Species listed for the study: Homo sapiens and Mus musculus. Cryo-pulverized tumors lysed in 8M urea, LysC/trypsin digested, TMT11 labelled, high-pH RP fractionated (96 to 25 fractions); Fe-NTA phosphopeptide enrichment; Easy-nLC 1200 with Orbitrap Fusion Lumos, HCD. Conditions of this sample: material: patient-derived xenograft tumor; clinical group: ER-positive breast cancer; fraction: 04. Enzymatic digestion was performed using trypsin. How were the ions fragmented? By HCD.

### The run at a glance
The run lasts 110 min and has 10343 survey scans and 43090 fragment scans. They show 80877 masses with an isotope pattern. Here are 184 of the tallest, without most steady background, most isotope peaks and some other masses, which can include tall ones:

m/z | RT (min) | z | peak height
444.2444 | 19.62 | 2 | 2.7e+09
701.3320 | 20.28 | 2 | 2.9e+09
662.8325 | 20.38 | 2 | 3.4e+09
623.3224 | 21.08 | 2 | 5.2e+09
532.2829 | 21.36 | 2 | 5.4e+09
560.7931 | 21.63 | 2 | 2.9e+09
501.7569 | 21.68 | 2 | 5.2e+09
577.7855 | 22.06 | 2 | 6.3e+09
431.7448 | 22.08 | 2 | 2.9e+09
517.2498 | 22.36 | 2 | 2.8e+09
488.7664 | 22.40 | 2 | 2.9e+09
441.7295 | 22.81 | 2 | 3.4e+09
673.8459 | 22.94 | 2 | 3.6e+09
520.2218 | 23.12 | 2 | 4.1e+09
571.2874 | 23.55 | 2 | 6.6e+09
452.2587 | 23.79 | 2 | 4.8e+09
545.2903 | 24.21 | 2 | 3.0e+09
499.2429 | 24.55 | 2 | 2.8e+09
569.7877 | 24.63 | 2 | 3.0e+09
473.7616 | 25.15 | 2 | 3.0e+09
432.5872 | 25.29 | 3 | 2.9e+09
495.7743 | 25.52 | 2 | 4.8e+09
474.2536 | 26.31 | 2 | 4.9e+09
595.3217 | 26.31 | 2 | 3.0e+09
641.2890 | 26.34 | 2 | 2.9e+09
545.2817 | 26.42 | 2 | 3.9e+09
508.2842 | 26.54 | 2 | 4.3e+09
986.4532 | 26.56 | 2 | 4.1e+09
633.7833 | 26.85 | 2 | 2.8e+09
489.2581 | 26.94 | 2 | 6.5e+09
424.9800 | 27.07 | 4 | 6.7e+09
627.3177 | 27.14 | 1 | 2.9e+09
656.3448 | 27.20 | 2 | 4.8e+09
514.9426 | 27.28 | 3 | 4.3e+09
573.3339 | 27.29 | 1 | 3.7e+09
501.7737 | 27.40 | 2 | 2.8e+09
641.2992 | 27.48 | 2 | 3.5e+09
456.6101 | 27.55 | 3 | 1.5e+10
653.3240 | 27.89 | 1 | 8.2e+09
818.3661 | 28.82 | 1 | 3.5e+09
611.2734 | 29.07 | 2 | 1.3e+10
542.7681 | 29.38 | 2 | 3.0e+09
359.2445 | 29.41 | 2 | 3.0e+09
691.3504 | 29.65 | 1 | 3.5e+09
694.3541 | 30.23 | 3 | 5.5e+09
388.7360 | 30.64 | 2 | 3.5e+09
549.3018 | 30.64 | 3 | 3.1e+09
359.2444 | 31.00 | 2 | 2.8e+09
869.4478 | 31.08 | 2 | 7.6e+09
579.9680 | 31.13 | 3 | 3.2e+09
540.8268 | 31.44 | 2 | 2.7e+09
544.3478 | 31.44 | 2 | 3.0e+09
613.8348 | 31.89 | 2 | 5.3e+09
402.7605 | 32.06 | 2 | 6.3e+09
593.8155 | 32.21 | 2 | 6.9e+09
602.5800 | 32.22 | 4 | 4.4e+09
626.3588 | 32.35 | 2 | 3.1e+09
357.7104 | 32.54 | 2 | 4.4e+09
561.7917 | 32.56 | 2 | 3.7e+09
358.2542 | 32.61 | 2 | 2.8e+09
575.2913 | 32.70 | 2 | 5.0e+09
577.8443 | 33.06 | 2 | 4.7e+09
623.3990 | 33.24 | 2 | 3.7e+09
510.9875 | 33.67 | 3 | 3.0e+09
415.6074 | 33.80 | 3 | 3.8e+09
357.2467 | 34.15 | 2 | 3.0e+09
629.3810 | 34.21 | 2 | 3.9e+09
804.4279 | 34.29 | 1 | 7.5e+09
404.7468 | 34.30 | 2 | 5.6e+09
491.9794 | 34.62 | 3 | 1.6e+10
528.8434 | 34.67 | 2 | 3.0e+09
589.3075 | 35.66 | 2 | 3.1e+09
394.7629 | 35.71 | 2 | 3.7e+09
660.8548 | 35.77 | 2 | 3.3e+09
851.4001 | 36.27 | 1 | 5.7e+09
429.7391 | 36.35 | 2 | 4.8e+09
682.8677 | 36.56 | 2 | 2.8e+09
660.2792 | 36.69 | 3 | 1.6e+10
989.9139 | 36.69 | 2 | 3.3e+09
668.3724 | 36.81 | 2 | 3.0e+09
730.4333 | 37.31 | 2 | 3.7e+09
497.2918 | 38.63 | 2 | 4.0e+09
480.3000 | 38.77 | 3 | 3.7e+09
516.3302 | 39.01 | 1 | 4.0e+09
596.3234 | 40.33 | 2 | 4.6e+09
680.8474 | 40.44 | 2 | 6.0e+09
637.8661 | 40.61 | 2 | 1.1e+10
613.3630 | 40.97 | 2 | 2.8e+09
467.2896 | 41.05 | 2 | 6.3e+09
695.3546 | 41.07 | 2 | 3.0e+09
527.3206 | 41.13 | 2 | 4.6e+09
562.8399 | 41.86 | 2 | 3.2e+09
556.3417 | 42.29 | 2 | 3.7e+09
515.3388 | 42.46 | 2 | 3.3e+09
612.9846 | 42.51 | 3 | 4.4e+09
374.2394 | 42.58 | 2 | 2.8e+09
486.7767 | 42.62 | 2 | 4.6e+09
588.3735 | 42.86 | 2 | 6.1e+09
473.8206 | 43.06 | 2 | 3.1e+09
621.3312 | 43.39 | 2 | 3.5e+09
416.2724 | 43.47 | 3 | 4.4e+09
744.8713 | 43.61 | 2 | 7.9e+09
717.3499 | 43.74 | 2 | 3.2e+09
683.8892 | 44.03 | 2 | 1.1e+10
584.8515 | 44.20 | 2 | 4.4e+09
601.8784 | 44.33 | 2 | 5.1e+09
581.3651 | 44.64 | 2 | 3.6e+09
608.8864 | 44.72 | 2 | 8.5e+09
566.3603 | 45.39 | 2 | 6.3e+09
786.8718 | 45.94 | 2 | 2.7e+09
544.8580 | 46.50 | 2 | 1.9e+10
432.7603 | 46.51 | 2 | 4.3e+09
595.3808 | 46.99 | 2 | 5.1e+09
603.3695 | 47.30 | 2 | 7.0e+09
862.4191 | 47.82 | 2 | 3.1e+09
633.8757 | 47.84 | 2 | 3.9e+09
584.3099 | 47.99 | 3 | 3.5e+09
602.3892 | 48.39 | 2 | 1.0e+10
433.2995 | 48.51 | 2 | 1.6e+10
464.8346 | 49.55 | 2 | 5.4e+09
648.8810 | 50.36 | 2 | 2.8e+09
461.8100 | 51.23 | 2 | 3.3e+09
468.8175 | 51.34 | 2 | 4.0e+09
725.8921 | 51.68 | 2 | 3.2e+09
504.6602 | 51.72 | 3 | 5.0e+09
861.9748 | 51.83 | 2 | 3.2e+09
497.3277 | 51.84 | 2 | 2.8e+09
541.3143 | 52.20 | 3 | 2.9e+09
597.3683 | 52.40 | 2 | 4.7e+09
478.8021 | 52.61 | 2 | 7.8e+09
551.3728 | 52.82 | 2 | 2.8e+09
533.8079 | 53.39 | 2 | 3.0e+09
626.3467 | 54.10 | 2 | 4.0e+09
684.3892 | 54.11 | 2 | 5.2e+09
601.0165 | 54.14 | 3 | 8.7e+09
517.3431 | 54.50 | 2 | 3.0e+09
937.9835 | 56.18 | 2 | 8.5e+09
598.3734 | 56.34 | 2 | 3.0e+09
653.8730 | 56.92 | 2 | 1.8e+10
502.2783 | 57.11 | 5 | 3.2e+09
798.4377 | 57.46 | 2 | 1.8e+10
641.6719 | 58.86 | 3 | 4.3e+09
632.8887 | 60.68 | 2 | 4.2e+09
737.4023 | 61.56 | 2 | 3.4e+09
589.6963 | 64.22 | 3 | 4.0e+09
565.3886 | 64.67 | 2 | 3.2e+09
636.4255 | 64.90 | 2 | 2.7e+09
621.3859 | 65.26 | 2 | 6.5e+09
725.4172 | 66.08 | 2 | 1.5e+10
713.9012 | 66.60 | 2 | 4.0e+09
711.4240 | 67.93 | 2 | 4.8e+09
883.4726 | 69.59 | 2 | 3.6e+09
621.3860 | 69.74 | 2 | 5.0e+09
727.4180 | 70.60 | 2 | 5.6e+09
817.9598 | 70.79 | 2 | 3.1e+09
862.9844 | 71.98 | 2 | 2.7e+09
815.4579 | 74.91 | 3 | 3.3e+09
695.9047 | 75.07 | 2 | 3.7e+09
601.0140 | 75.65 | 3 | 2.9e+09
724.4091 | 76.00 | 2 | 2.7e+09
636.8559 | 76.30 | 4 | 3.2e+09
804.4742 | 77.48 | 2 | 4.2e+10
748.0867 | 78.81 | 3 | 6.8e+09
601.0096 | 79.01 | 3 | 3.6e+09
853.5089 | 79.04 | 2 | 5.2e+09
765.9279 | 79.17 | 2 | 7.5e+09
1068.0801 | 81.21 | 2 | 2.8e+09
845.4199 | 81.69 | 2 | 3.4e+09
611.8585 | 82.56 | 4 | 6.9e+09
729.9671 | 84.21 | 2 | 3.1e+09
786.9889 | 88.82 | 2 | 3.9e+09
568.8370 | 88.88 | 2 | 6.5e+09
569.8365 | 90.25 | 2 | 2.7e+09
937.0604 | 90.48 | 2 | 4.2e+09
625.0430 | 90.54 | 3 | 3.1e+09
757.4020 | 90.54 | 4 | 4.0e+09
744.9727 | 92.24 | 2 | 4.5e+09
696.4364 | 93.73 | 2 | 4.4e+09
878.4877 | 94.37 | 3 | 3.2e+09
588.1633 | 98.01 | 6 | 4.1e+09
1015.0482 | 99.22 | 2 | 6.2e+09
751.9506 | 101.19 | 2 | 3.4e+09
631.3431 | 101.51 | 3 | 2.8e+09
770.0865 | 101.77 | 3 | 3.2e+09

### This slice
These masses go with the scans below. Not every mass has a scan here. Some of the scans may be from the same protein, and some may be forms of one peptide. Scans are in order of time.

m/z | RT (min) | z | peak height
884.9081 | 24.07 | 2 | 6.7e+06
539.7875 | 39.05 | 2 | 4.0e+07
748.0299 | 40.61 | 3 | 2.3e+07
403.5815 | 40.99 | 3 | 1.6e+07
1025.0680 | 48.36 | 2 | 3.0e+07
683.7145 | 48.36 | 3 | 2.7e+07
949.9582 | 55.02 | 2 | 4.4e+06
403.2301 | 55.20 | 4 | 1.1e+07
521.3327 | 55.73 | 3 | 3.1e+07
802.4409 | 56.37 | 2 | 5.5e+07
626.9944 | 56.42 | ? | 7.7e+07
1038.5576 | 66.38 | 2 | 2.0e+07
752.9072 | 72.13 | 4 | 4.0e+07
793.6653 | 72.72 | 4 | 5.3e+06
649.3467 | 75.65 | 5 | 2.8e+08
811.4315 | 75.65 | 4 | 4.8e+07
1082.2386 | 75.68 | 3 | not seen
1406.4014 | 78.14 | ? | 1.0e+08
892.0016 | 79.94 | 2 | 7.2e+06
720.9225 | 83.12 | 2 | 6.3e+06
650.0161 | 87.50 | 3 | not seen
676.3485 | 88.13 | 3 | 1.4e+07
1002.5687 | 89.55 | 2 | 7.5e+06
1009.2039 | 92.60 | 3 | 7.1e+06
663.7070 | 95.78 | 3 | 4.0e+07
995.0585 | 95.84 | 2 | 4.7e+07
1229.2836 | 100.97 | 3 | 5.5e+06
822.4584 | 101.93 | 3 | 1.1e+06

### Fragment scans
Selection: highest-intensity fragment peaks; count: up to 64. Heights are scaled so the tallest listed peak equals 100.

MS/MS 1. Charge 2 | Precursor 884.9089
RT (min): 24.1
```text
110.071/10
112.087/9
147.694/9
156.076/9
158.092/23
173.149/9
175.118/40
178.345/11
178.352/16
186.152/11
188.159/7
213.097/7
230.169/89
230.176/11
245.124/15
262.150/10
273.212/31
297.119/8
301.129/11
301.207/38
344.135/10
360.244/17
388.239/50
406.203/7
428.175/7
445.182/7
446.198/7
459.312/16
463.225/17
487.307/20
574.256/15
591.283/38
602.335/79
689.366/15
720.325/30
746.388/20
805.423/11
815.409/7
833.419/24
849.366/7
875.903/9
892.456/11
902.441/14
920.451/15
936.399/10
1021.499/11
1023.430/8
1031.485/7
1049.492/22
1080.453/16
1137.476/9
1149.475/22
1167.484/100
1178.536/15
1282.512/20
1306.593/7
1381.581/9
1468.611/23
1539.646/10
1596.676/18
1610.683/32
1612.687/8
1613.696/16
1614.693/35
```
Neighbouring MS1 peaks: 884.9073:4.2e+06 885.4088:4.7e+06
Annotation: imm. R-NH3 (112.087) | y1-NH3 (158.092) | y1 (175.118) | tag ion (230.169) | y2-NH3 (245.124) | y2 (262.150) | a1 (273.212) | b1 (301.207) | a2 (360.244) | b2 (388.239) | y4 (406.203) | y5-NH3 (446.198) | a3 (459.312) | y5 (463.225) | b3 (487.307) | y6-NH3 (574.256) | y6 (591.283) | b4 (602.335) | b5 (689.366) | y7 (720.325) | b6 (746.388) | a7 (805.423) | b7-H2O (815.409) | b7 (833.419) | y8 (849.366) | p-H2O 2+ (875.903) | a8 (892.456) | b8-H2O (902.441) | b8 (920.451) | y9 (936.399) | a9 (1021.499) | y10 (1023.430) | b9-H2O (1031.485) | b9 (1049.492) | y11 (1080.453) | y12-H2O (1149.475) | y12 (1167.484) | b10 (1178.536) | y13 (1282.512) | b11 (1306.593) | y14 (1381.581) | y15 (1468.611)
First choice: (+229.16)-ASVDSGSSEEQGGSSR
Reliability: almost certain

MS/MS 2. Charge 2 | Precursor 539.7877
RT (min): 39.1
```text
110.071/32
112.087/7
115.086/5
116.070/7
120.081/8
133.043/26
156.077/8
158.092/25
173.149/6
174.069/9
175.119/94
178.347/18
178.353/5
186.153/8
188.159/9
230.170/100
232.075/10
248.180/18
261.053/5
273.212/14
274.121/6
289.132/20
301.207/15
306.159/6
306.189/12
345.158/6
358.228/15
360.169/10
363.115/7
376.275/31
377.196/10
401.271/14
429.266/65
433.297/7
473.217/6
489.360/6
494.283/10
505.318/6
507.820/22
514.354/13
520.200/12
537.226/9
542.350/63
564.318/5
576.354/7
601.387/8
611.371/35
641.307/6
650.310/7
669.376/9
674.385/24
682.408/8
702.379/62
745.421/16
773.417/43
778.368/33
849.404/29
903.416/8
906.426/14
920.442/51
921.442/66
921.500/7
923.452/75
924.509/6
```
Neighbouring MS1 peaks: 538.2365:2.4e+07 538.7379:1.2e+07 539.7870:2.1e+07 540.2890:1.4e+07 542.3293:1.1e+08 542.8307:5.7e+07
Annotation: imm. R-NH3 (112.087) | imm. C(cam) (133.043) | y1-NH3 (158.092) | y1 (175.119) | tag ion (230.170) | a1 (273.212) | y2-NH3 (289.132) | b1 (301.207) | y2 (306.159) | int ALC(+57.02) (345.158) | b2 (358.228) | y3-NH3 (360.169) | int C(+57.02)AM (363.115) | y3 (377.196) | a3 (401.271) | b3 (429.266) | a4 (514.354) | y4-NH3 (520.200) | y4 (537.226) | b4 (542.350) | y5 (650.310) | a5 (674.385) | b5 (702.379) | a6 (745.421) | b6 (773.417) | y7 (778.368)
First choice: (+229.16)-AGALC(+57.02)AMR
Reliability: almost certain

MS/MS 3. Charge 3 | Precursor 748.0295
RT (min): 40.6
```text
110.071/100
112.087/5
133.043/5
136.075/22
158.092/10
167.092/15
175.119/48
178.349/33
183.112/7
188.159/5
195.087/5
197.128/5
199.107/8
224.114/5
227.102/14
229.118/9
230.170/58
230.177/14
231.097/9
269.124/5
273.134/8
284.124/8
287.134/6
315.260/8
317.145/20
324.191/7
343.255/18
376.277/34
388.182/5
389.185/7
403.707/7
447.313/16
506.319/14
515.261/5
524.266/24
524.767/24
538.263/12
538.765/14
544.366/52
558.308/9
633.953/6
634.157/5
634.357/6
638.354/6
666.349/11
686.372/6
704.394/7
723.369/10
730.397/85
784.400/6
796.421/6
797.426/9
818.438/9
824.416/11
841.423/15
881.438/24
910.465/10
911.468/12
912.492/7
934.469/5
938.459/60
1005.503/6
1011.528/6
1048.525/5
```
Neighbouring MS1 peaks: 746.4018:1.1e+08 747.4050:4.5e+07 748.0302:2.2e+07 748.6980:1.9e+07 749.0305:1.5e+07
Annotation: imm. H (110.071) | imm. C(cam) (133.043) | imm. Y (136.075) | int GH-CO (167.092) | int GH (195.087) | tag ion (230.170) | a1 (315.260) | b1 (343.255) | y1 (376.277) | y2 (447.313) | b2 (506.319) | b8 2+ (538.263) | b8 2+ isotope (538.765) | y3 (544.366) | y15 3+ (633.953) | a3 (638.354) | b3 (666.349) | y4 (704.394) | b4 (723.369) | a5 (796.421) | y5 (818.438) | b5 (824.416) | b6 (881.438) | a7 (910.465) | b7 (938.459)
First choice: (+229.16)-LYC(+57.02)GTGGHYADNC(+57.02)PAK(+229.16)
Reliability: almost certain

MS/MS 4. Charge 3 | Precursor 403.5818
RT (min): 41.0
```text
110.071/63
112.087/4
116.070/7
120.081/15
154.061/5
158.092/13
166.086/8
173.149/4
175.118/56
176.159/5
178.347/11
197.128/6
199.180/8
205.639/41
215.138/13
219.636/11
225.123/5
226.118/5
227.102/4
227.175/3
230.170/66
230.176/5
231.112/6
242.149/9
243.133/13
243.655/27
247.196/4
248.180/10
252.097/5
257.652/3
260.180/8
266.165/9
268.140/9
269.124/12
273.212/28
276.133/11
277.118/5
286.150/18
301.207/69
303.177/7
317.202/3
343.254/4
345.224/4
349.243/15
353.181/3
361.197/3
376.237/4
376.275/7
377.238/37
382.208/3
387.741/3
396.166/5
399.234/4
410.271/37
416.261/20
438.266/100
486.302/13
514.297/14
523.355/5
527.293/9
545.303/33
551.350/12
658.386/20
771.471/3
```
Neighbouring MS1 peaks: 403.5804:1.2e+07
Annotation: imm. H (110.071) | imm. R-NH3 (112.087) | y1-NH3 (158.092) | y1 (175.118) | int LI-CO (199.180) | int IE-CO (215.138) | b2 2+ (219.636) | int IE-H2O (225.123) | int LI (227.175) | tag ion (230.170) | int LQ (242.149) | int IE (243.133) | a1 (273.212) | y2-NH3 (286.150) | b1 (301.207) | y2 (303.177) | y3-NH3 (399.234) | a2 (410.271) | y3 (416.261) | b2 (438.266) | a3 (523.355) | y4-H2O (527.293) | y4 (545.303) | b3 (551.350) | y5 (658.386) | y6 (771.471)
First choice: (+229.16)-AHLIELQR
Reliability: almost certain

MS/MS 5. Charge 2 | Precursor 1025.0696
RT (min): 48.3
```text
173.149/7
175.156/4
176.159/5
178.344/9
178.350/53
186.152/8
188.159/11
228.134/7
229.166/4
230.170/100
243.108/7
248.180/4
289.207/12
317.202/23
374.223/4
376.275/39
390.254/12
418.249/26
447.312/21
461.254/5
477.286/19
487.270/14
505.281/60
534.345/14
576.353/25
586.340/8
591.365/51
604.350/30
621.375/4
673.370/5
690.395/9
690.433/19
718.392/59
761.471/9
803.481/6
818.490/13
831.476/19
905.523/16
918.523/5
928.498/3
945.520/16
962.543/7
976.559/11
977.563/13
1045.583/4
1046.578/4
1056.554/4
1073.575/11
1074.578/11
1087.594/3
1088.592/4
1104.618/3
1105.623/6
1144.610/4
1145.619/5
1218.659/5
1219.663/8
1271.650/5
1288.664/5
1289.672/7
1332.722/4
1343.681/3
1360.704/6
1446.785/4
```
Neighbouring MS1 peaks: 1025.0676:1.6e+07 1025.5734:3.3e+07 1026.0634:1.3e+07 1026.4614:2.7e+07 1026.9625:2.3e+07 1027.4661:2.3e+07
Annotation: int NL (228.134) | tag ion (230.170) | int NQ (243.108) | a1 (289.207) | b1 (317.202) | y1 (376.275) | a2 (390.254) | b2 (418.249) | y2 (447.312) | a3 (477.286) | b3-H2O (487.270) | b3 (505.281) | y3 (534.345) | a4 (576.353) | b4-H2O (586.340) | y4 (591.365) | b4 (604.350) | a5 (690.395) | y5 (690.433) | b5 (718.392) | y6 (761.471) | a6 (803.481) | y7 (818.490) | b6 (831.476) | y8 (905.523) | b7-NH3 (928.498) | b7 (945.520) | y9 (976.559) | y9 isotope (977.563) | a8 (1045.583) | a8 isotope (1046.578) | b8-NH3 (1056.554) | b8 (1073.575) | b8 isotope (1074.578) | y10-NH3 (1087.594) | y10-NH3 isotope (1088.592) | y10 (1104.618) | b9 (1144.610) | b9 isotope (1145.619) | y11 (1218.659) | b11-NH3 (1271.650) | b11 (1288.664) | b11 isotope (1289.672)
First choice: (+229.16)-STSVNLNQASGAVGSAK(+229.16)
Reliability: almost certain

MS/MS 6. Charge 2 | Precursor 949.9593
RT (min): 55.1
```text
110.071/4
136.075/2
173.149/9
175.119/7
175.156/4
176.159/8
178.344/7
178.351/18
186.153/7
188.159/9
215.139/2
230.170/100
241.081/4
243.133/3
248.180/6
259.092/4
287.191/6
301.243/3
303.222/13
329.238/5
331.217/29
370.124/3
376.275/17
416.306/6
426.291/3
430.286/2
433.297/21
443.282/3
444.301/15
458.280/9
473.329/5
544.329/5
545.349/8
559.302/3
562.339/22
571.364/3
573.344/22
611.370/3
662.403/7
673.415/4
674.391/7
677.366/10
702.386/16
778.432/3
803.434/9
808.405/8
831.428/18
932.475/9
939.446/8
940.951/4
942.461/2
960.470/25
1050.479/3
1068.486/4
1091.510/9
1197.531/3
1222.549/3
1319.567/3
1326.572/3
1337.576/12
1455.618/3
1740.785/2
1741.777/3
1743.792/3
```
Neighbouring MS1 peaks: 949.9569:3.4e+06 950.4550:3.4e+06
Annotation: int LE-CO (215.139) | tag ion (230.170) | int EE-H2O (241.081) | int LE (243.133) | int EE (259.092) | a1 (303.222) | b1 (331.217) | y1 (376.275) | a2 (416.306) | b2-H2O (426.291) | y2 (433.297) | b2 (444.301) | y3-H2O (544.329) | a3 (545.349) | y3 (562.339) | b3 (573.344) | a4 (674.391) | y4 (677.366) | b4 (702.386) | a5 (803.434) | y5 (808.405) | b5 (831.428) | a6 (932.475) | y6 (939.446) | p-H2O 2+ (940.951) | b6-H2O (942.461) | b6 (960.470) | y7-H2O (1050.479) | y7 (1068.486) | b7 (1091.510) | y8 (1197.531) | b8 (1222.549) | b9-H2O (1319.567) | y9 (1326.572) | b9 (1337.576) | y10 (1455.618)
First choice: (+229.16)-TLEEEEMMDEGK(+229.16)
Reliability: almost certain

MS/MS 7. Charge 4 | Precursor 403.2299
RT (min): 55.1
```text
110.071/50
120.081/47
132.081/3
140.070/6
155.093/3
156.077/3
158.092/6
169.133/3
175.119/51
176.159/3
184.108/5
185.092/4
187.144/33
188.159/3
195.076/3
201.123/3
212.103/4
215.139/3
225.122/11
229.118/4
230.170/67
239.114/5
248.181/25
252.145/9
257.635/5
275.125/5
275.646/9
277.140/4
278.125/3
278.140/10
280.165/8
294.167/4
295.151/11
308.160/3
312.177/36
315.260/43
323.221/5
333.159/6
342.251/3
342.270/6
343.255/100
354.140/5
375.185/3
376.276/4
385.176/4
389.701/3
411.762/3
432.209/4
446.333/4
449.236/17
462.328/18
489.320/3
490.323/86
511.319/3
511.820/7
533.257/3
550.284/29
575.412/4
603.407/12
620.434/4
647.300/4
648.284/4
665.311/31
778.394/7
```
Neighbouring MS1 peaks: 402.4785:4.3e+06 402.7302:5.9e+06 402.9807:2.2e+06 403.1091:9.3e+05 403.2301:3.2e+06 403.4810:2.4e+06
Annotation: imm. H (110.071) | imm. F (120.081) | y1-NH3 (158.092) | y1 (175.119) | int TL-CO (187.144) | int LD-CO (201.123) | int TL (215.139) | y3 2+ (225.122) | int LD (229.118) | tag ion (230.170) | int TH (239.114) | int HH (275.125) | y4 2+ (275.646) | y2-H2O (294.167) | y2-NH3 (295.151) | y2 (312.177) | a1 (315.260) | y5 2+ (333.159) | b1 (343.255) | int DTH (354.140) | y6 2+ (389.701) | y3-NH3 (432.209) | y3 (449.236) | a2 (462.328) | b2 (490.323) | y4-NH3 (533.257) | y4 (550.284) | a3 (575.412) | b3 (603.407) | y5-H2O (647.300) | y5-NH3 (648.284) | y5 (665.311) | y6 (778.394)
First choice: (+229.16)-IFLQTLDTHHR
Reliability: almost certain

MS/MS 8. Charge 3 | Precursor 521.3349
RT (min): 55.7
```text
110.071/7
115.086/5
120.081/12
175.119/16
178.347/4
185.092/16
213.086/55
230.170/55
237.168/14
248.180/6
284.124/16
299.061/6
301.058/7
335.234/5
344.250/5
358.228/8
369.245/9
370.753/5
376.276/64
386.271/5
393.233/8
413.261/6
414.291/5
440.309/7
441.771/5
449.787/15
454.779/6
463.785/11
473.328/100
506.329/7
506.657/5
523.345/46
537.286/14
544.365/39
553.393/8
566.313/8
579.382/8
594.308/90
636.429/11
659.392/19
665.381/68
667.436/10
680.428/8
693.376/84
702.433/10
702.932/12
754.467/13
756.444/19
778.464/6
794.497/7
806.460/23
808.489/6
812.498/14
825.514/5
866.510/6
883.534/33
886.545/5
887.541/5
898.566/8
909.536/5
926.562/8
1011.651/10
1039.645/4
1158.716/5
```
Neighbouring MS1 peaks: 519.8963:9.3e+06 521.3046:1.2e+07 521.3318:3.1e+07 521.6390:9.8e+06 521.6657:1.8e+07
Annotation: imm. F (120.081) | tag ion (230.170) | y4 2+ (369.245) | y1 (376.276) | b1 (386.271) | b6 2+ (413.261) | b7-H2O 2+ (454.779) | b7 2+ (463.785) | y2 (523.345) | b3-NH3 (579.382) | y3 (636.429) | b4-NH3 (680.428) | y5 (794.497) | b6-NH3 (808.489) | b6 (825.514) | a7 (898.566) | b7-NH3 (909.536) | b7 (926.562) | a8 (1011.651) | b8 (1039.645) | y9-H2O (1158.716)
First choice: (+229.16)-RPLTAGTLFK(+229.16)
Reliability: highly likely

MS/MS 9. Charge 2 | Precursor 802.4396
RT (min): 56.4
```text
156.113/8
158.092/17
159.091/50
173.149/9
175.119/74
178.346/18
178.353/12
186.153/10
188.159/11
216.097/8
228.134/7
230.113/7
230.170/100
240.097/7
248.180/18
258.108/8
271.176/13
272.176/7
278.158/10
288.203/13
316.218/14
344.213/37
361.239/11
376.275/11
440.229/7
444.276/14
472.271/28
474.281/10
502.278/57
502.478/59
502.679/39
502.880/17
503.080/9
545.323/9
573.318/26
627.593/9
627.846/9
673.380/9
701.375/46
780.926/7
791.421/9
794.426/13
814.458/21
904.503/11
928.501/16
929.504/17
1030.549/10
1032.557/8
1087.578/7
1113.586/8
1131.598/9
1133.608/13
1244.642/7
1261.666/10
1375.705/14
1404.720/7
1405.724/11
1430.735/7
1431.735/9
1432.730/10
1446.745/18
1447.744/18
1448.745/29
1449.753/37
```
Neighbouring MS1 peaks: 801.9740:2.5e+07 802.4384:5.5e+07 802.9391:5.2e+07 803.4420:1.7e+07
Annotation: y1-NH3 (158.092) | imm. W (159.091) | y1 (175.119) | tag ion (230.170) | y2-NH3 (271.176) | y2 (288.203) | a1 (316.218) | b1 (344.213) | a2 (444.276) | b2 (472.271) | y3 (474.281) | a3 (545.323) | b3 (573.318) | a4 (673.380) | b4 (701.375) | b5 (814.458) | b6 (928.501) | b6 isotope (929.504)
First choice: (+229.16)-NQTQLNTTWLR
Reliability: almost certain

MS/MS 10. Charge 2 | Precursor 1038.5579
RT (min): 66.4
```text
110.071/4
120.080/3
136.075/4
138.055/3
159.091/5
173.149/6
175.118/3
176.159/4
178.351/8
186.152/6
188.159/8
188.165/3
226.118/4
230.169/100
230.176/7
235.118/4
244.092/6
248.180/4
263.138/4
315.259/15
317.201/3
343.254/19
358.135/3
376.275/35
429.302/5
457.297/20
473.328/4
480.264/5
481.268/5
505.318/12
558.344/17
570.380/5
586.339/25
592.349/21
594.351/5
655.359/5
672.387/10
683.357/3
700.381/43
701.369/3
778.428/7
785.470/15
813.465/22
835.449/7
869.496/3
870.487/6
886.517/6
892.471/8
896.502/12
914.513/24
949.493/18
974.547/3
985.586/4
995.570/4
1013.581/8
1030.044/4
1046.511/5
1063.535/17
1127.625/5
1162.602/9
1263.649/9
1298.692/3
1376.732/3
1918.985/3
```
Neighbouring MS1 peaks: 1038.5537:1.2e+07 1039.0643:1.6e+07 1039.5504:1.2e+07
Annotation: imm. W (159.091) | tag ion (230.169) | int NE (244.092) | a1 (315.259) | b1 (343.254) | int NEN (358.135) | y1 (376.275) | a2 (429.302) | b2 (457.297) | y2 (505.318) | a3 (558.344) | b3 (586.339) | y3 (592.349) | a4 (672.387) | b4-NH3 (683.357) | b4 (700.381) | y4 (778.428) | a5 (785.470) | b5 (813.465) | y5 (835.449) | a6 (886.517) | y6 (892.471) | b6-H2O (896.502) | b6 (914.513) | y7 (949.493) | a7 (985.586) | b7-H2O (995.570) | b7 (1013.581) | p-NH3 2+ (1030.044) | y8-NH3 (1046.511) | y8 (1063.535) | b8 (1127.625) | y9 (1162.602) | y10 (1263.649) | b11 (1298.692) | y11 (1376.732)
First choice: (+229.16)-LNENLTVNGGGWSEK(+229.16)
Reliability: almost certain

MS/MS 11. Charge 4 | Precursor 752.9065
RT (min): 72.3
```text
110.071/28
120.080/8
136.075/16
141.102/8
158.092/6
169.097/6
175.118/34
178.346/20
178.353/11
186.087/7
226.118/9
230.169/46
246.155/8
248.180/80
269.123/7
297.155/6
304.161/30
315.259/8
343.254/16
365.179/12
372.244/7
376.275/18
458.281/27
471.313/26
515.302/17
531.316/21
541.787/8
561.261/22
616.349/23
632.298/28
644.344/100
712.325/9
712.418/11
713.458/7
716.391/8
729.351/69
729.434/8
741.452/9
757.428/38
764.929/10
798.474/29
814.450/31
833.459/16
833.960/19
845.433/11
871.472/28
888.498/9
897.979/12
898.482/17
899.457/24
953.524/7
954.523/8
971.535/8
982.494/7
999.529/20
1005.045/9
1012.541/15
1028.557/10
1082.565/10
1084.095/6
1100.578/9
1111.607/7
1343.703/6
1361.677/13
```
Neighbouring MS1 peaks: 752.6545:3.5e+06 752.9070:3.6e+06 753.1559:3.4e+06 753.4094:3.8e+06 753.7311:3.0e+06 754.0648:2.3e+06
Annotation: imm. H (110.071) | y1-NH3 (158.092) | y1 (175.118) | int PAG (226.118) | tag ion (230.169) | y2 (246.155) | int PAGA (297.155) | a1 (315.259) | b1 (343.254) | b2 (458.281) | b3 (515.302) | a4 (616.349) | b4 (644.344) | a5 (729.434) | b5 (757.428) | b6 (814.450) | b7 (871.472) | a8 (971.535) | b8 (999.529) | b9-H2O (1082.565) | b9 (1100.578)
First choice: (+229.16)-LDGELGGQTLEHSTVLGLPAGAEERAR with an M+3 precursor
Reliability: highly likely

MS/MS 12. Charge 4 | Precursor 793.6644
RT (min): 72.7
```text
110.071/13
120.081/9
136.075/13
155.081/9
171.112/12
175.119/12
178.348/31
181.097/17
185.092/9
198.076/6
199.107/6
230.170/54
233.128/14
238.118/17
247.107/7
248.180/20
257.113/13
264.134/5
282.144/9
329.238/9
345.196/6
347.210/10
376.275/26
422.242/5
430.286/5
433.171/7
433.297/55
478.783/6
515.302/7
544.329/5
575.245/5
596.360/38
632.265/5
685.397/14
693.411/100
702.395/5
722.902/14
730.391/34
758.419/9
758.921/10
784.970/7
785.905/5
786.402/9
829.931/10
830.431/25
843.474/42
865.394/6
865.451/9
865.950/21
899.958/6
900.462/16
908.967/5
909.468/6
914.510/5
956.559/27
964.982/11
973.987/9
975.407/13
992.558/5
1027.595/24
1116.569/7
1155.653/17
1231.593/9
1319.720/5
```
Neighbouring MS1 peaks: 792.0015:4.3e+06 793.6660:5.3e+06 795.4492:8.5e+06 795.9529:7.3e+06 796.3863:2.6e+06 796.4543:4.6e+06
Annotation: imm. Y (136.075) | int GP (155.081) | int LG (171.112) | int PT-H2O (181.097) | int PT (199.107) | tag ion (230.170) | b1 (329.238) | y4 2+ (347.210) | y1 (376.275) | b2 (430.286) | y2 (433.297) | b3 (544.329) | y3 (596.360) | y4 (693.411) | a5 (702.395) | b5 (730.391) | b6 (843.474) | b7 (956.559) | y7 (992.558) | b8 (1027.595) | b9 (1155.653)
First choice: (+229.16)-VTNGELLAQYM(+15.99)ADAASELGPTTPYGK(+229.16)
Reliability: more likely than not
Could also be: (+229.16)-VTNGELLAQYM(+15.99)AEAASELGPSTPYGK(+229.16) (less likely)

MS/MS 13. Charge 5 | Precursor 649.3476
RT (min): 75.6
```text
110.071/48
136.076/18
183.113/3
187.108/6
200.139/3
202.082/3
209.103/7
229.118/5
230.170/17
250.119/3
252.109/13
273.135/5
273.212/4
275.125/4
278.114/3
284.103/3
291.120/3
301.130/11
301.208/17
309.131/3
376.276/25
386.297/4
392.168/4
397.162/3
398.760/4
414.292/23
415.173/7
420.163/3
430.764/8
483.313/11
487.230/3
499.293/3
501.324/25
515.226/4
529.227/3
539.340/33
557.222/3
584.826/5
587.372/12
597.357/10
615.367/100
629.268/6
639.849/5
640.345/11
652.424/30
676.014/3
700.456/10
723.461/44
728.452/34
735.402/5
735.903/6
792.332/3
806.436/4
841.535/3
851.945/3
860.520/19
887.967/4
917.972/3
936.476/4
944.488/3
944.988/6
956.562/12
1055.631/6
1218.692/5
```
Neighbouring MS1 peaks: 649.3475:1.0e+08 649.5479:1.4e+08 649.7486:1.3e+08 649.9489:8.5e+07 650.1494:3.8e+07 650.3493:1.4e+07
Annotation: imm. H (110.071) | imm. Y (136.076) | int SN (202.082) | int HA (209.103) | int ID (229.118) | tag ion (230.170) | int NY-CO (250.119) | int HN (252.109) | int YH-CO (273.135) | a1 (273.212) | int HH (275.125) | int NY (278.114) | int YH (301.130) | b1 (301.208) | int GNH (309.131) | y1 (376.276) | a2 (386.297) | b2 (414.292) | int YHN (415.173) | y5 2+ (430.764) | b3-H2O (483.313) | y6 2+ (499.293) | b3 (501.324) | int DVYH (515.226) | y2 (539.340) | y8 2+ (584.826) | a4 (587.372) | b4-H2O (597.357) | b4 (615.367) | y9-NH3 2+ (640.345) | y3 (652.424) | a5 (700.456) | y4 (723.461) | b5 (728.452) | b11 2+ (735.402) | b11 2+ isotope (735.903) | b6 (841.535) | b13-NH3 2+ (851.945) | y5 (860.520) | y14 2+ (944.488) | y14 2+ isotope (944.988) | b7 (956.562) | b8 (1055.631) | b9 (1218.692)
First choice: (+229.16)-ALSNLIDVYHNYSNIQGNHHALYK(+229.16)
Reliability: almost certain

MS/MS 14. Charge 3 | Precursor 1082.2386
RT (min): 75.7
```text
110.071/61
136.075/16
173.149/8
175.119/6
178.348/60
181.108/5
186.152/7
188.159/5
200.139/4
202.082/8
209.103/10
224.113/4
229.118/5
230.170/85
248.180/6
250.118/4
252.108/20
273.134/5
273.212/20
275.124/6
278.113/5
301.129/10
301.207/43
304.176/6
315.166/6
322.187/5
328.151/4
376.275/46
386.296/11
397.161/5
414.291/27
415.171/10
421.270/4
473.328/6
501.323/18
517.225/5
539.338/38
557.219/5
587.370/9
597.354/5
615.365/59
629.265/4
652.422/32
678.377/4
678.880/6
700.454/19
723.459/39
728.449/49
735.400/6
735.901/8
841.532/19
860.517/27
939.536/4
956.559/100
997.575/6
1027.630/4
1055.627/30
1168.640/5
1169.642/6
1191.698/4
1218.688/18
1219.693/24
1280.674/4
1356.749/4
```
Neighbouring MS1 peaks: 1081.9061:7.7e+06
Annotation: imm. H (110.071) | imm. Y (136.075) | int HA-CO (181.108) | int SN (202.082) | int HA (209.103) | int HN-CO (224.113) | int ID (229.118) | tag ion (230.170) | int NY-CO (250.118) | int HN (252.108) | int YH-CO (273.134) | a1 (273.212) | int HH (275.124) | int NY (278.113) | int YH (301.129) | b1 (301.207) | int LSN (315.166) | int HAL (322.187) | y1 (376.275) | a2 (386.296) | b2 (414.291) | int YHN (415.171) | a3 (473.328) | b3 (501.323) | y2 (539.338) | a4 (587.370) | b4-H2O (597.354) | b4 (615.365) | y3 (652.422) | b10 2+ (678.377) | b10 2+ isotope (678.880) | a5 (700.454) | y4 (723.459) | b5 (728.449) | b11 2+ (735.400) | b11 2+ isotope (735.901) | b6 (841.532) | y5 (860.517) | b7-NH3 (939.536) | b7 (956.559) | y6 (997.575) | a8 (1027.630) | b8 (1055.627) | y8 (1168.640) | y8 isotope (1169.642) | b9 (1218.688) | b9 isotope (1219.693)
First choice: (+229.16)-ALSNLIDVYHNYSNIQGNHHALYK(+229.16) with an M+2 precursor
Reliability: more likely than not
Could also be: (+229.16)-ALSNLIDVYHNYSN(+0.98)IQGNHHALYK(+229.16) with an M+1 precursor (less likely); (+229.16)-ALSNLIDVYHNYSNIQGN(+0.98)HHALYK(+229.16) with an M+1 precursor (less likely); (+229.16)-ALSNLIDVYHNYSNIQ(+0.98)GNHHALYK(+229.16) with an M+1 precursor (less likely)

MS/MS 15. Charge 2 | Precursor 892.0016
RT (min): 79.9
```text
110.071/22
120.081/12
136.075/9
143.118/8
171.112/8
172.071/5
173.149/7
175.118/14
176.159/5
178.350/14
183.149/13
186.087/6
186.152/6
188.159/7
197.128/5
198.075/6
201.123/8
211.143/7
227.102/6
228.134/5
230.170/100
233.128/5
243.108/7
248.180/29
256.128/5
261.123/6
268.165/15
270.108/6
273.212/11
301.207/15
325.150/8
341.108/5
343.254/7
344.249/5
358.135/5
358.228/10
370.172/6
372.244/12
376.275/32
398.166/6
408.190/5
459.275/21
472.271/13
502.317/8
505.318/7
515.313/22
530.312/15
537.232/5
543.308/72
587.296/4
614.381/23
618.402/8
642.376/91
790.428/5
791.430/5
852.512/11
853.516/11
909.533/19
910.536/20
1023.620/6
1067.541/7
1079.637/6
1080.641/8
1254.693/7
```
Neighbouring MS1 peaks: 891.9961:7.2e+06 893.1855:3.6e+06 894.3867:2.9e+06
Annotation: imm. F (120.081) | imm. Y (136.075) | tag ion (230.170) | a1 (273.212) | b1 (301.207) | a2 (344.249) | b2 (372.244) | y1 (376.275) | b3 (459.275) | a4 (502.317) | y2 (505.318) | b4 (530.312) | y3 (618.402) | b6 (790.428) | b6 isotope (791.430)
First choice: (+229.16)-AASAPYFEVLEK(+229.16)
Reliability: almost certain

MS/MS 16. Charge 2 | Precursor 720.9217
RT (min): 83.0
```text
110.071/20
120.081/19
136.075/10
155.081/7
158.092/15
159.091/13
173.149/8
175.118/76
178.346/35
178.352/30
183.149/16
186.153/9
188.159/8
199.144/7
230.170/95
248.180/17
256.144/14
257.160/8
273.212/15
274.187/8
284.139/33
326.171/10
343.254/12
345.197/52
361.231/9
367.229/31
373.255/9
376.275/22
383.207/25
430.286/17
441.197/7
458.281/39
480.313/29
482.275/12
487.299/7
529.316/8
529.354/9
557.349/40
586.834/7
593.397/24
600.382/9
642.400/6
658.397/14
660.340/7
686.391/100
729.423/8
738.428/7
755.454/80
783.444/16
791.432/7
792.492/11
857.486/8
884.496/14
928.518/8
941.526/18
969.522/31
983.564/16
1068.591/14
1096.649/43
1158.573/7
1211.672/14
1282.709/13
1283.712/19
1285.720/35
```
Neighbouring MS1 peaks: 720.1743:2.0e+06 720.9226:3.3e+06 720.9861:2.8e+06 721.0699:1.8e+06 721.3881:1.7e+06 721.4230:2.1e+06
Annotation: y1-NH3 (158.092) | imm. W (159.091) | y1 (175.118) | int VV (199.144) | tag ion (230.170) | int PW-CO (256.144) | y2-NH3 (257.160) | y2 (274.187) | int PW (284.139) | int VEP (326.171) | b1 (345.197) | y3 (373.255) | int PWV (383.207) | a2 (430.286) | b2 (458.281) | int PWVV (482.275) | a3 (529.354) | b3 (557.349) | y5 (658.397) | b4 (686.391) | y6-NH3 (738.428) | y6 (755.454) | b5 (783.444) | y7 (884.496) | a6 (941.526) | b6 (969.522) | y8 (983.564) | b7 (1068.591) | y9 (1096.649)
First choice: (+229.16)-DLVEPWVVVR
Reliability: almost certain
Apparently also in the isolation window: (+229.16)-HLLQAPLDDAQEILQAR/3 at m/z 720.74, with b2 (480.313) | y4 (487.299) | b3 (593.397) | y5 (600.382) | y6 (729.423) | b5 (792.492) | y7 (857.486) | y8 (928.518) | y10 (1158.573)

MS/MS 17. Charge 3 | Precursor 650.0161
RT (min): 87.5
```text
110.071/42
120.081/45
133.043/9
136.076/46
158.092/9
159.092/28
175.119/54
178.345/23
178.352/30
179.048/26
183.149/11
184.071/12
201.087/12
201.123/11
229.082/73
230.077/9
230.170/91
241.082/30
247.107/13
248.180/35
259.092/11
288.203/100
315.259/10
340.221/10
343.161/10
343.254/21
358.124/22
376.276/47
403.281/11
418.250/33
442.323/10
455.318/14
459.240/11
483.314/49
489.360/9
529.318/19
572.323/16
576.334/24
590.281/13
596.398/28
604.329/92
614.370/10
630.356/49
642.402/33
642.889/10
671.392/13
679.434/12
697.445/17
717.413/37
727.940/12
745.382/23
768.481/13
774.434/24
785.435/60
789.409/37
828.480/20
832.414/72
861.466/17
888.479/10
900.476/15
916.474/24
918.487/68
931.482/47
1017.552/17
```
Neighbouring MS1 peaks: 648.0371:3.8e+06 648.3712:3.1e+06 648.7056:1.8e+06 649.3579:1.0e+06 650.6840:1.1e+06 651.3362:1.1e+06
Annotation: y1-NH3 (158.092) | imm. W (159.092) | y1 (175.119) | tag ion (230.170) | y2 (288.203) | int DLN (343.161) | b2 (418.250) | a3 (576.334) | b3 (604.329) | y5 (630.356) | b4 (717.413) | y6 (745.382) | b5 (774.434) | y7 (832.414) | b6 (861.466) | b7-H2O (900.476) | b7 (918.487) | y8 (931.482) | b8 (1017.552)
First choice: (+229.16)-STWIGSGVVSDLNDLR
Reliability: almost certain

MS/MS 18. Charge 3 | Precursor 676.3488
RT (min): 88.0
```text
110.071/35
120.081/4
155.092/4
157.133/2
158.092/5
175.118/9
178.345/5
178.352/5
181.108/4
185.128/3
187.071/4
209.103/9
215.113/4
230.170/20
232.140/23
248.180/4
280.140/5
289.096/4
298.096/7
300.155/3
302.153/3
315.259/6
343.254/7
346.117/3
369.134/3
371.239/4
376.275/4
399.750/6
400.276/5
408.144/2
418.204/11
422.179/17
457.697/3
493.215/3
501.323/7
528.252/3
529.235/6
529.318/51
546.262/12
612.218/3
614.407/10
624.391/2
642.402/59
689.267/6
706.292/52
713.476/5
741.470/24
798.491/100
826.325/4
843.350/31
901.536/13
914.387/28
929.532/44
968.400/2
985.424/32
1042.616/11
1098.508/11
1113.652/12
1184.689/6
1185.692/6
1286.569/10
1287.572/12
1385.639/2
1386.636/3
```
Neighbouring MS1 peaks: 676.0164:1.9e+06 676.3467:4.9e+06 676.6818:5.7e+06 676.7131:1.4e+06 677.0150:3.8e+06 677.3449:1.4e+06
Annotation: imm. H (110.071) | int LA-CO (157.133) | y1-NH3 (158.092) | y1 (175.118) | int AH-CO (181.108) | int LA (185.128) | int GE (187.071) | int AH (209.103) | y2-NH3 (215.113) | tag ion (230.170) | y2 (232.140) | int AAH (280.140) | int C(+57.02)Q (289.096) | int HC(+57.02) (298.096) | int GEL (300.155) | int GML (302.153) | a1 (315.259) | b1 (343.254) | int C(+57.02)QG (346.117) | int AHC(+57.02) (369.134) | b2 (400.276) | y4 (418.204) | y7 2+ (422.179) | y8 2+ (457.697) | y9 2+ (493.215) | a3 (501.323) | y5-H2O (528.252) | y5-NH3 (529.235) | b3 (529.318) | y5 (546.262) | a4 (614.407) | b4-H2O (624.391) | b4 (642.402) | y6-NH3 (689.267) | y6 (706.292) | a5 (713.476) | b5 (741.470) | b6 (798.491) | y7-NH3 (826.325) | y7 (843.350) | a7 (901.536) | y8 (914.387) | b7 (929.532) | y9-NH3 (968.400) | y9 (985.424) | b8 (1042.616) | y10 (1098.508) | b9 (1113.652) | b10 (1184.689) | b10 isotope (1185.692) | y12 (1286.569) | y12 isotope (1287.572) | y13 (1385.639) | y13 isotope (1386.636)
First choice: (+229.16)-IGELVGMLAAHC(+57.02)QGEGR
Reliability: almost certain

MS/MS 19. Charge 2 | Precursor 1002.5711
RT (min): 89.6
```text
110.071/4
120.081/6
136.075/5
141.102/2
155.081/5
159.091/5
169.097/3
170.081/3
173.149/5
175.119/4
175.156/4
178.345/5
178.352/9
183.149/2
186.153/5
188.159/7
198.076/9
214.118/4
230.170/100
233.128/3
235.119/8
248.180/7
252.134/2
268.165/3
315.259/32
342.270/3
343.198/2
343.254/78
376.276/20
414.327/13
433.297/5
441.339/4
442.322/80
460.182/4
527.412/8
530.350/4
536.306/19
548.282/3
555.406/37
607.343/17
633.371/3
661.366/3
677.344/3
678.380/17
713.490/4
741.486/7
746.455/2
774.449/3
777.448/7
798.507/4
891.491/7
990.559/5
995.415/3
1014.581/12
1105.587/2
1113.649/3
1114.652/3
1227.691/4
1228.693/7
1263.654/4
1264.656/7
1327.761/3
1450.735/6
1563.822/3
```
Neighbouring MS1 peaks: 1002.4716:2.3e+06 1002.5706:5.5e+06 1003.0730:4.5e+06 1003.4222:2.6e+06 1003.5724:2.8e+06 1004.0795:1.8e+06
Annotation: imm. W (159.091) | int VN (214.118) | tag ion (230.170) | a1 (315.259) | b1 (343.254) | y1 (376.276) | a2 (414.327) | b2 (442.322) | int WGTD (460.182) | a3 (527.412) | y2 (536.306) | b3 (555.406) | y3 (607.343) | y4 (678.380) | a4 (713.490) | b4 (741.486) | y5 (777.448) | b5 (798.507) | y6 (891.491) | y7 (990.559) | b7 (1014.581) | y8 (1105.587) | b8 (1113.649) | b8 isotope (1114.652) | b9 (1227.691) | y10 (1263.654)
First choice: (+229.16)-LVIWGTDVNVAAC(+57.02)K(+229.16)
Reliability: almost certain

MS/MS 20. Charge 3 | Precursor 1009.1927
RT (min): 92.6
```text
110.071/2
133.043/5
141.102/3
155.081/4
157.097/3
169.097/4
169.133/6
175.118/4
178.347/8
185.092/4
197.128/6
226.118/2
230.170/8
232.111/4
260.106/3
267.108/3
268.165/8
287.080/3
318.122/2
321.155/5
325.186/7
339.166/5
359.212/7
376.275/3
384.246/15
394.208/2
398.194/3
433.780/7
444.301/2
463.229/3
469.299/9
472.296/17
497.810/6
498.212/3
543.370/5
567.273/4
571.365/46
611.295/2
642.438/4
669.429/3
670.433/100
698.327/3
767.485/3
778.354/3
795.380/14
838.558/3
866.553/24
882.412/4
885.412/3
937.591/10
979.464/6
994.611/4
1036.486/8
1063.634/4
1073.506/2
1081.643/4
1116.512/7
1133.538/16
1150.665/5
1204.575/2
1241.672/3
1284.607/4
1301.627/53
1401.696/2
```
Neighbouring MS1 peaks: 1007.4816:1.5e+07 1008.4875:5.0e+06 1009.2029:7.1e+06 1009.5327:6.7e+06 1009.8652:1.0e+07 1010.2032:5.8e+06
Annotation: imm. C(cam) (133.043) | int PA-CO (141.102) | int PG (155.081) | int PS-CO (157.097) | int PA (169.097) | int VP-CO (169.133) | y1 (175.118) | int PS (185.092) | int VP (197.128) | int APG (226.118) | tag ion (230.170) | int C(+57.02)V-CO (232.111) | int C(+57.02)V (260.106) | int PVA (268.165) | y2-NH3 (318.122) | int PVAG (325.186) | int PGPS (339.166) | b1 (359.212) | y6 2+ (398.194) | a2 (444.301) | b2 (472.296) | y3 (498.212) | a3 (543.370) | y10 2+ (567.273) | b3 (571.365) | y4 (611.295) | a4 (642.438) | b4 (670.433) | y5 (698.327) | b5 (767.485) | y6-NH3 (778.354) | y6 (795.380) | a6 (838.558) | b6 (866.553) | y7 (882.412) | b7 (937.591) | y8 (979.464) | b8 (994.611) | y9 (1036.486) | b9-H2O (1063.634) | b9 (1081.643) | y10-NH3 (1116.512) | y10 (1133.538) | y11 (1204.575) | b10 (1241.672) | y12-NH3 (1284.607) | y12 (1301.627)
First choice: (+229.16)-ELVVPVAGSC(+57.02)VVDAVPAPGPSPSLYC(+57.02)R
Reliability: almost certain

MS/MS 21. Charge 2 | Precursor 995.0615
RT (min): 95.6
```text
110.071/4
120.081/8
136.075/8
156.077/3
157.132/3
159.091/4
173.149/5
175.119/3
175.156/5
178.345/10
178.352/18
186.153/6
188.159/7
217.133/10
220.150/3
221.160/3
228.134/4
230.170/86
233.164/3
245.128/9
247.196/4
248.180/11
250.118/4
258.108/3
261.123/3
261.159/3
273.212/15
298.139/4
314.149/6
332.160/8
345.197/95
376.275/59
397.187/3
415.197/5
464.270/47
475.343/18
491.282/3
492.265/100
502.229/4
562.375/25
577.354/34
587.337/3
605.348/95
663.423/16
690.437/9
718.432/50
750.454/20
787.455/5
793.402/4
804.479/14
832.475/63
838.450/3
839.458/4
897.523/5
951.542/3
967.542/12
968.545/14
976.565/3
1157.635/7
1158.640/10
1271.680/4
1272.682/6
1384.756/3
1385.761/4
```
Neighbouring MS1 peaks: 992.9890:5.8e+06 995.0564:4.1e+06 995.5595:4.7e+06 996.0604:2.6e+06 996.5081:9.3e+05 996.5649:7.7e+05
Annotation: imm. F (120.081) | imm. Y (136.075) | int PF-CO (217.133) | int LN (228.134) | tag ion (230.170) | int FL-CO (233.164) | int PF (245.128) | int YP (261.123) | int FL (261.159) | int PFS-H2O (314.149) | int PFS (332.160) | b1 (345.197) | y1 (376.275) | a2 (464.270) | y2 (475.343) | b2 (492.265) | y3 (562.375) | a3 (577.354) | b3-H2O (587.337) | b3 (605.348) | y4 (663.423) | a4 (690.437) | b4 (718.432) | y5 (750.454) | a5 (804.479) | b5 (832.475) | y6 (897.523) | y7-H2O (976.565) | y8 (1157.635) | y8 isotope (1158.640) | y9 (1271.680) | y9 isotope (1272.682) | y10 (1384.756) | y10 isotope (1385.761)
First choice: (+229.16)-DFLLNYPFSTSVK(+229.16)
Reliability: highly likely

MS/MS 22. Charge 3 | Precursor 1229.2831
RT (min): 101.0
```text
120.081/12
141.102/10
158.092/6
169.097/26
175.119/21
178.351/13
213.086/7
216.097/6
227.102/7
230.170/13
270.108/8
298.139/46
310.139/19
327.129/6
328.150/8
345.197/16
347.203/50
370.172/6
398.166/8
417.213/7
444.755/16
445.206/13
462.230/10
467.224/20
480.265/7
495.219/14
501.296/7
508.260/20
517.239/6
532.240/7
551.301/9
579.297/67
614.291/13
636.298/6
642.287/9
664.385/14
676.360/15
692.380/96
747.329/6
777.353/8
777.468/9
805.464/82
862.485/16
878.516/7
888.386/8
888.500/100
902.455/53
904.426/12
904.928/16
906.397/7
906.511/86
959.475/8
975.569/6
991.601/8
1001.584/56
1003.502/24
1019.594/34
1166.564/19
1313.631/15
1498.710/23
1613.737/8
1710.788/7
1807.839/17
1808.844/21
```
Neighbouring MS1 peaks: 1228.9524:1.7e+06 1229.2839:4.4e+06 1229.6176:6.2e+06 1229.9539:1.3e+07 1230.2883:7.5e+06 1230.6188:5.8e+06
Annotation: imm. F (120.081) | int PA-CO (141.102) | y1-NH3 (158.092) | int PA (169.097) | y1 (175.119) | int PD (213.086) | int SQ (216.097) | int PE (227.102) | tag ion (230.170) | int PDG (270.108) | int PAE (298.139) | int PPD (310.139) | int PDGG (327.129) | int TPE (328.150) | b1 (345.197) | y3 (347.203) | int PDGGA (398.166) | y4-NH3 (445.206) | y4 (462.230) | a2 (480.265) | int PPDGGA (495.219) | b2 (508.260) | int PAEFS (532.240) | a3 (551.301) | b3 (579.297) | a4 (664.385) | y6 (676.360) | b4 (692.380) | a5 (777.468) | b5 (805.464) | a6 (878.516) | b6-H2O (888.500) | y8 (902.455) | y17 2+ (904.426) | y17 2+ isotope (904.928) | b6 (906.511) | a7 (991.601) | b7-H2O (1001.584) | y9 (1003.502) | b7 (1019.594) | y10 (1166.564) | y11 (1313.631) | y14 (1498.710) | y15 (1613.737) | y16 (1710.788) | y17 (1807.839) | y17 isotope (1808.844)
First choice: (+229.16)-DYALLTLPAEFSSQLPPDGGAFYTPETIDTAR
Reliability: almost certain

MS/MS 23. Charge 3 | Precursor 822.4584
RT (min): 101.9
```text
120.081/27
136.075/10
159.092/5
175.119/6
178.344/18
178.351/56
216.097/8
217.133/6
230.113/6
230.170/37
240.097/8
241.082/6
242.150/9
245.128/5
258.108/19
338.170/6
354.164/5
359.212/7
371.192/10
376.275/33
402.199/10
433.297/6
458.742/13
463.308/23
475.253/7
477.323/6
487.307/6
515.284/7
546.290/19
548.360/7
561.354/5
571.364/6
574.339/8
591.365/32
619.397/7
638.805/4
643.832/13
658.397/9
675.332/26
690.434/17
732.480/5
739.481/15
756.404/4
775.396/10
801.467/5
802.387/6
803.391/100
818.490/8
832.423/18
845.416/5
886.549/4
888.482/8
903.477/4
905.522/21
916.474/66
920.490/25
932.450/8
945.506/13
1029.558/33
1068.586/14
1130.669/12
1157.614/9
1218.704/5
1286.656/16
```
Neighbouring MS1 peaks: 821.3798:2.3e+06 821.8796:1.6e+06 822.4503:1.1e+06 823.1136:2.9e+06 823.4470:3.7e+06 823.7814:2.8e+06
Annotation: imm. F (120.081) | y1 (175.119) | tag ion (230.170) | b1 (359.212) | b3 (571.364) | b4 (658.397) | y7 (739.481) | y8 (886.549) | b6 (920.490) | y10 (1130.669)
First choice: (+229.16)-EVLSFDVTQSPFFPVVLGVR
Reliability: highly likely

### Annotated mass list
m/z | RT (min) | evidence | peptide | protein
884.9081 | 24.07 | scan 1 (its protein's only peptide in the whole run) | (+229.16)-ASVDSGSSEEQGGSSR | PIGR (rests on one peptide)
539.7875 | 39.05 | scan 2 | (+229.16)-AGALC(+57.02)AMR | HEATR5B
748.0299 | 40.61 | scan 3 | (+229.16)-LYC(+57.02)GTGGHYADNC(+57.02)PAK(+229.16) | PEG10
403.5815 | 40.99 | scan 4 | (+229.16)-AHLIELQR | Myo1g
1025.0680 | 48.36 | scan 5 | (+229.16)-STSVNLNQASGAVGSAK(+229.16) | HEATR5B
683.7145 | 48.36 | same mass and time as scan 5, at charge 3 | (+229.16)-STSVNLNQASGAVGSAK(+229.16) | HEATR5B
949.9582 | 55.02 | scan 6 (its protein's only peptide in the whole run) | (+229.16)-TLEEEEMMDEGK(+229.16) | MIER3 (rests on one peptide)
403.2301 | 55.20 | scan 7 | (+229.16)-IFLQTLDTHHR | Myo1g
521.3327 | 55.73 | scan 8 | (+229.16)-RPLTAGTLFK(+229.16) | Myo1g
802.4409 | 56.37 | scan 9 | (+229.16)-NQTQLNTTWLR | PUS7
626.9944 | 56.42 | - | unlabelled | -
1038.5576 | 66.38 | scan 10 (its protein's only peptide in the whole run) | (+229.16)-LNENLTVNGGGWSEK(+229.16) | Mtdh (rests on one peptide)
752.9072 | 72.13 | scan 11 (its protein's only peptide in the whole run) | (+229.16)-LDGELGGQTLEHSTVLGLPAGAEERAR with an M+3 precursor | TUBGCP2 (rests on one peptide)
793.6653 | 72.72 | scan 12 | (+229.16)-VTNGELLAQYM(+15.99)ADAASELGPTTPYGK(+229.16) (uncertain) | SH3GLB2, if the peptide is right
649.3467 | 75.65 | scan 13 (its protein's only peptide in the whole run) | (+229.16)-ALSNLIDVYHNYSNIQGNHHALYK(+229.16) | S100a8 (rests on one peptide)
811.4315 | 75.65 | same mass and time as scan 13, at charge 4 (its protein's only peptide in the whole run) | (+229.16)-ALSNLIDVYHNYSNIQGNHHALYK(+229.16) | S100a8 (rests on one peptide)
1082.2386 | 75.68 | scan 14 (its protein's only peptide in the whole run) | (+229.16)-ALSNLIDVYHNYSNIQGNHHALYK(+229.16) with an M+2 precursor (uncertain) | S100a8 (rests on one peptide)
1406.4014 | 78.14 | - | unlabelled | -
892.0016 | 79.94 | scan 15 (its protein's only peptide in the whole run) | (+229.16)-AASAPYFEVLEK(+229.16) | TUBGCP2 (rests on one peptide)
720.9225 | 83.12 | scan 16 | (+229.16)-DLVEPWVVVR | EPHB4
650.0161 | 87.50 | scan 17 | (+229.16)-STWIGSGVVSDLNDLR | HEATR5B
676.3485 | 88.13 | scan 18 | (+229.16)-IGELVGMLAAHC(+57.02)QGEGR | Myo1g
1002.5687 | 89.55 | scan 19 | (+229.16)-LVIWGTDVNVAAC(+57.02)K(+229.16) | MCM4
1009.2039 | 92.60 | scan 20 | (+229.16)-ELVVPVAGSC(+57.02)VVDAVPAPGPSPSLYC(+57.02)R | EPHB4
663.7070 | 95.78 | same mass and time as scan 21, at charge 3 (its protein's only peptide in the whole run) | (+229.16)-DFLLNYPFSTSVK(+229.16) | PRSS23 (rests on one peptide)
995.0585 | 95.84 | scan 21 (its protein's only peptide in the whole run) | (+229.16)-DFLLNYPFSTSVK(+229.16) | PRSS23 (rests on one peptide)
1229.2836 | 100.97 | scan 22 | (+229.16)-DYALLTLPAEFSSQLPPDGGAFYTPETIDTAR | HEATR5B
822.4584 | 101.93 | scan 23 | (+229.16)-EVLSFDVTQSPFFPVVLGVR | PEG10

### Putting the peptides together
- Scans 2, 5, 17 and 22: 4 peptides of HEAT repeat-containing protein 5B (HEATR5B, Q9P2D3, Homo sapiens). These scans cover residues 612-619, 1371-1386, 1490-1521 and 1562-1578 of its 2071 residues.
- Scans 3 and 23: 2 peptides of Retrotransposon-derived protein PEG10 (PEG10, Q86TG7, Homo sapiens). These scans cover residues 296-311 and 428-447 of its 708 residues.
- Scans 4, 7, 8 and 18: 4 peptides of Unconventional myosin-Ig (Myo1g, Q5SUA5, Mus musculus). These scans cover residues 488-498, 578-587, 756-763 and 960-976 of its 1024 residues.
- Scans 11 and 15: 2 peptides of Gamma-tubulin complex component 2 (TUBGCP2, Q9BSJ2, Homo sapiens). These scans cover residues 382-393 and 771-797 of its 902 residues.
- Scans 16 and 20: 2 peptides of Ephrin type-B receptor 4 (EPHB4, P54760, Homo sapiens). These scans cover residues 214-240 and 385-394 of its 987 residues.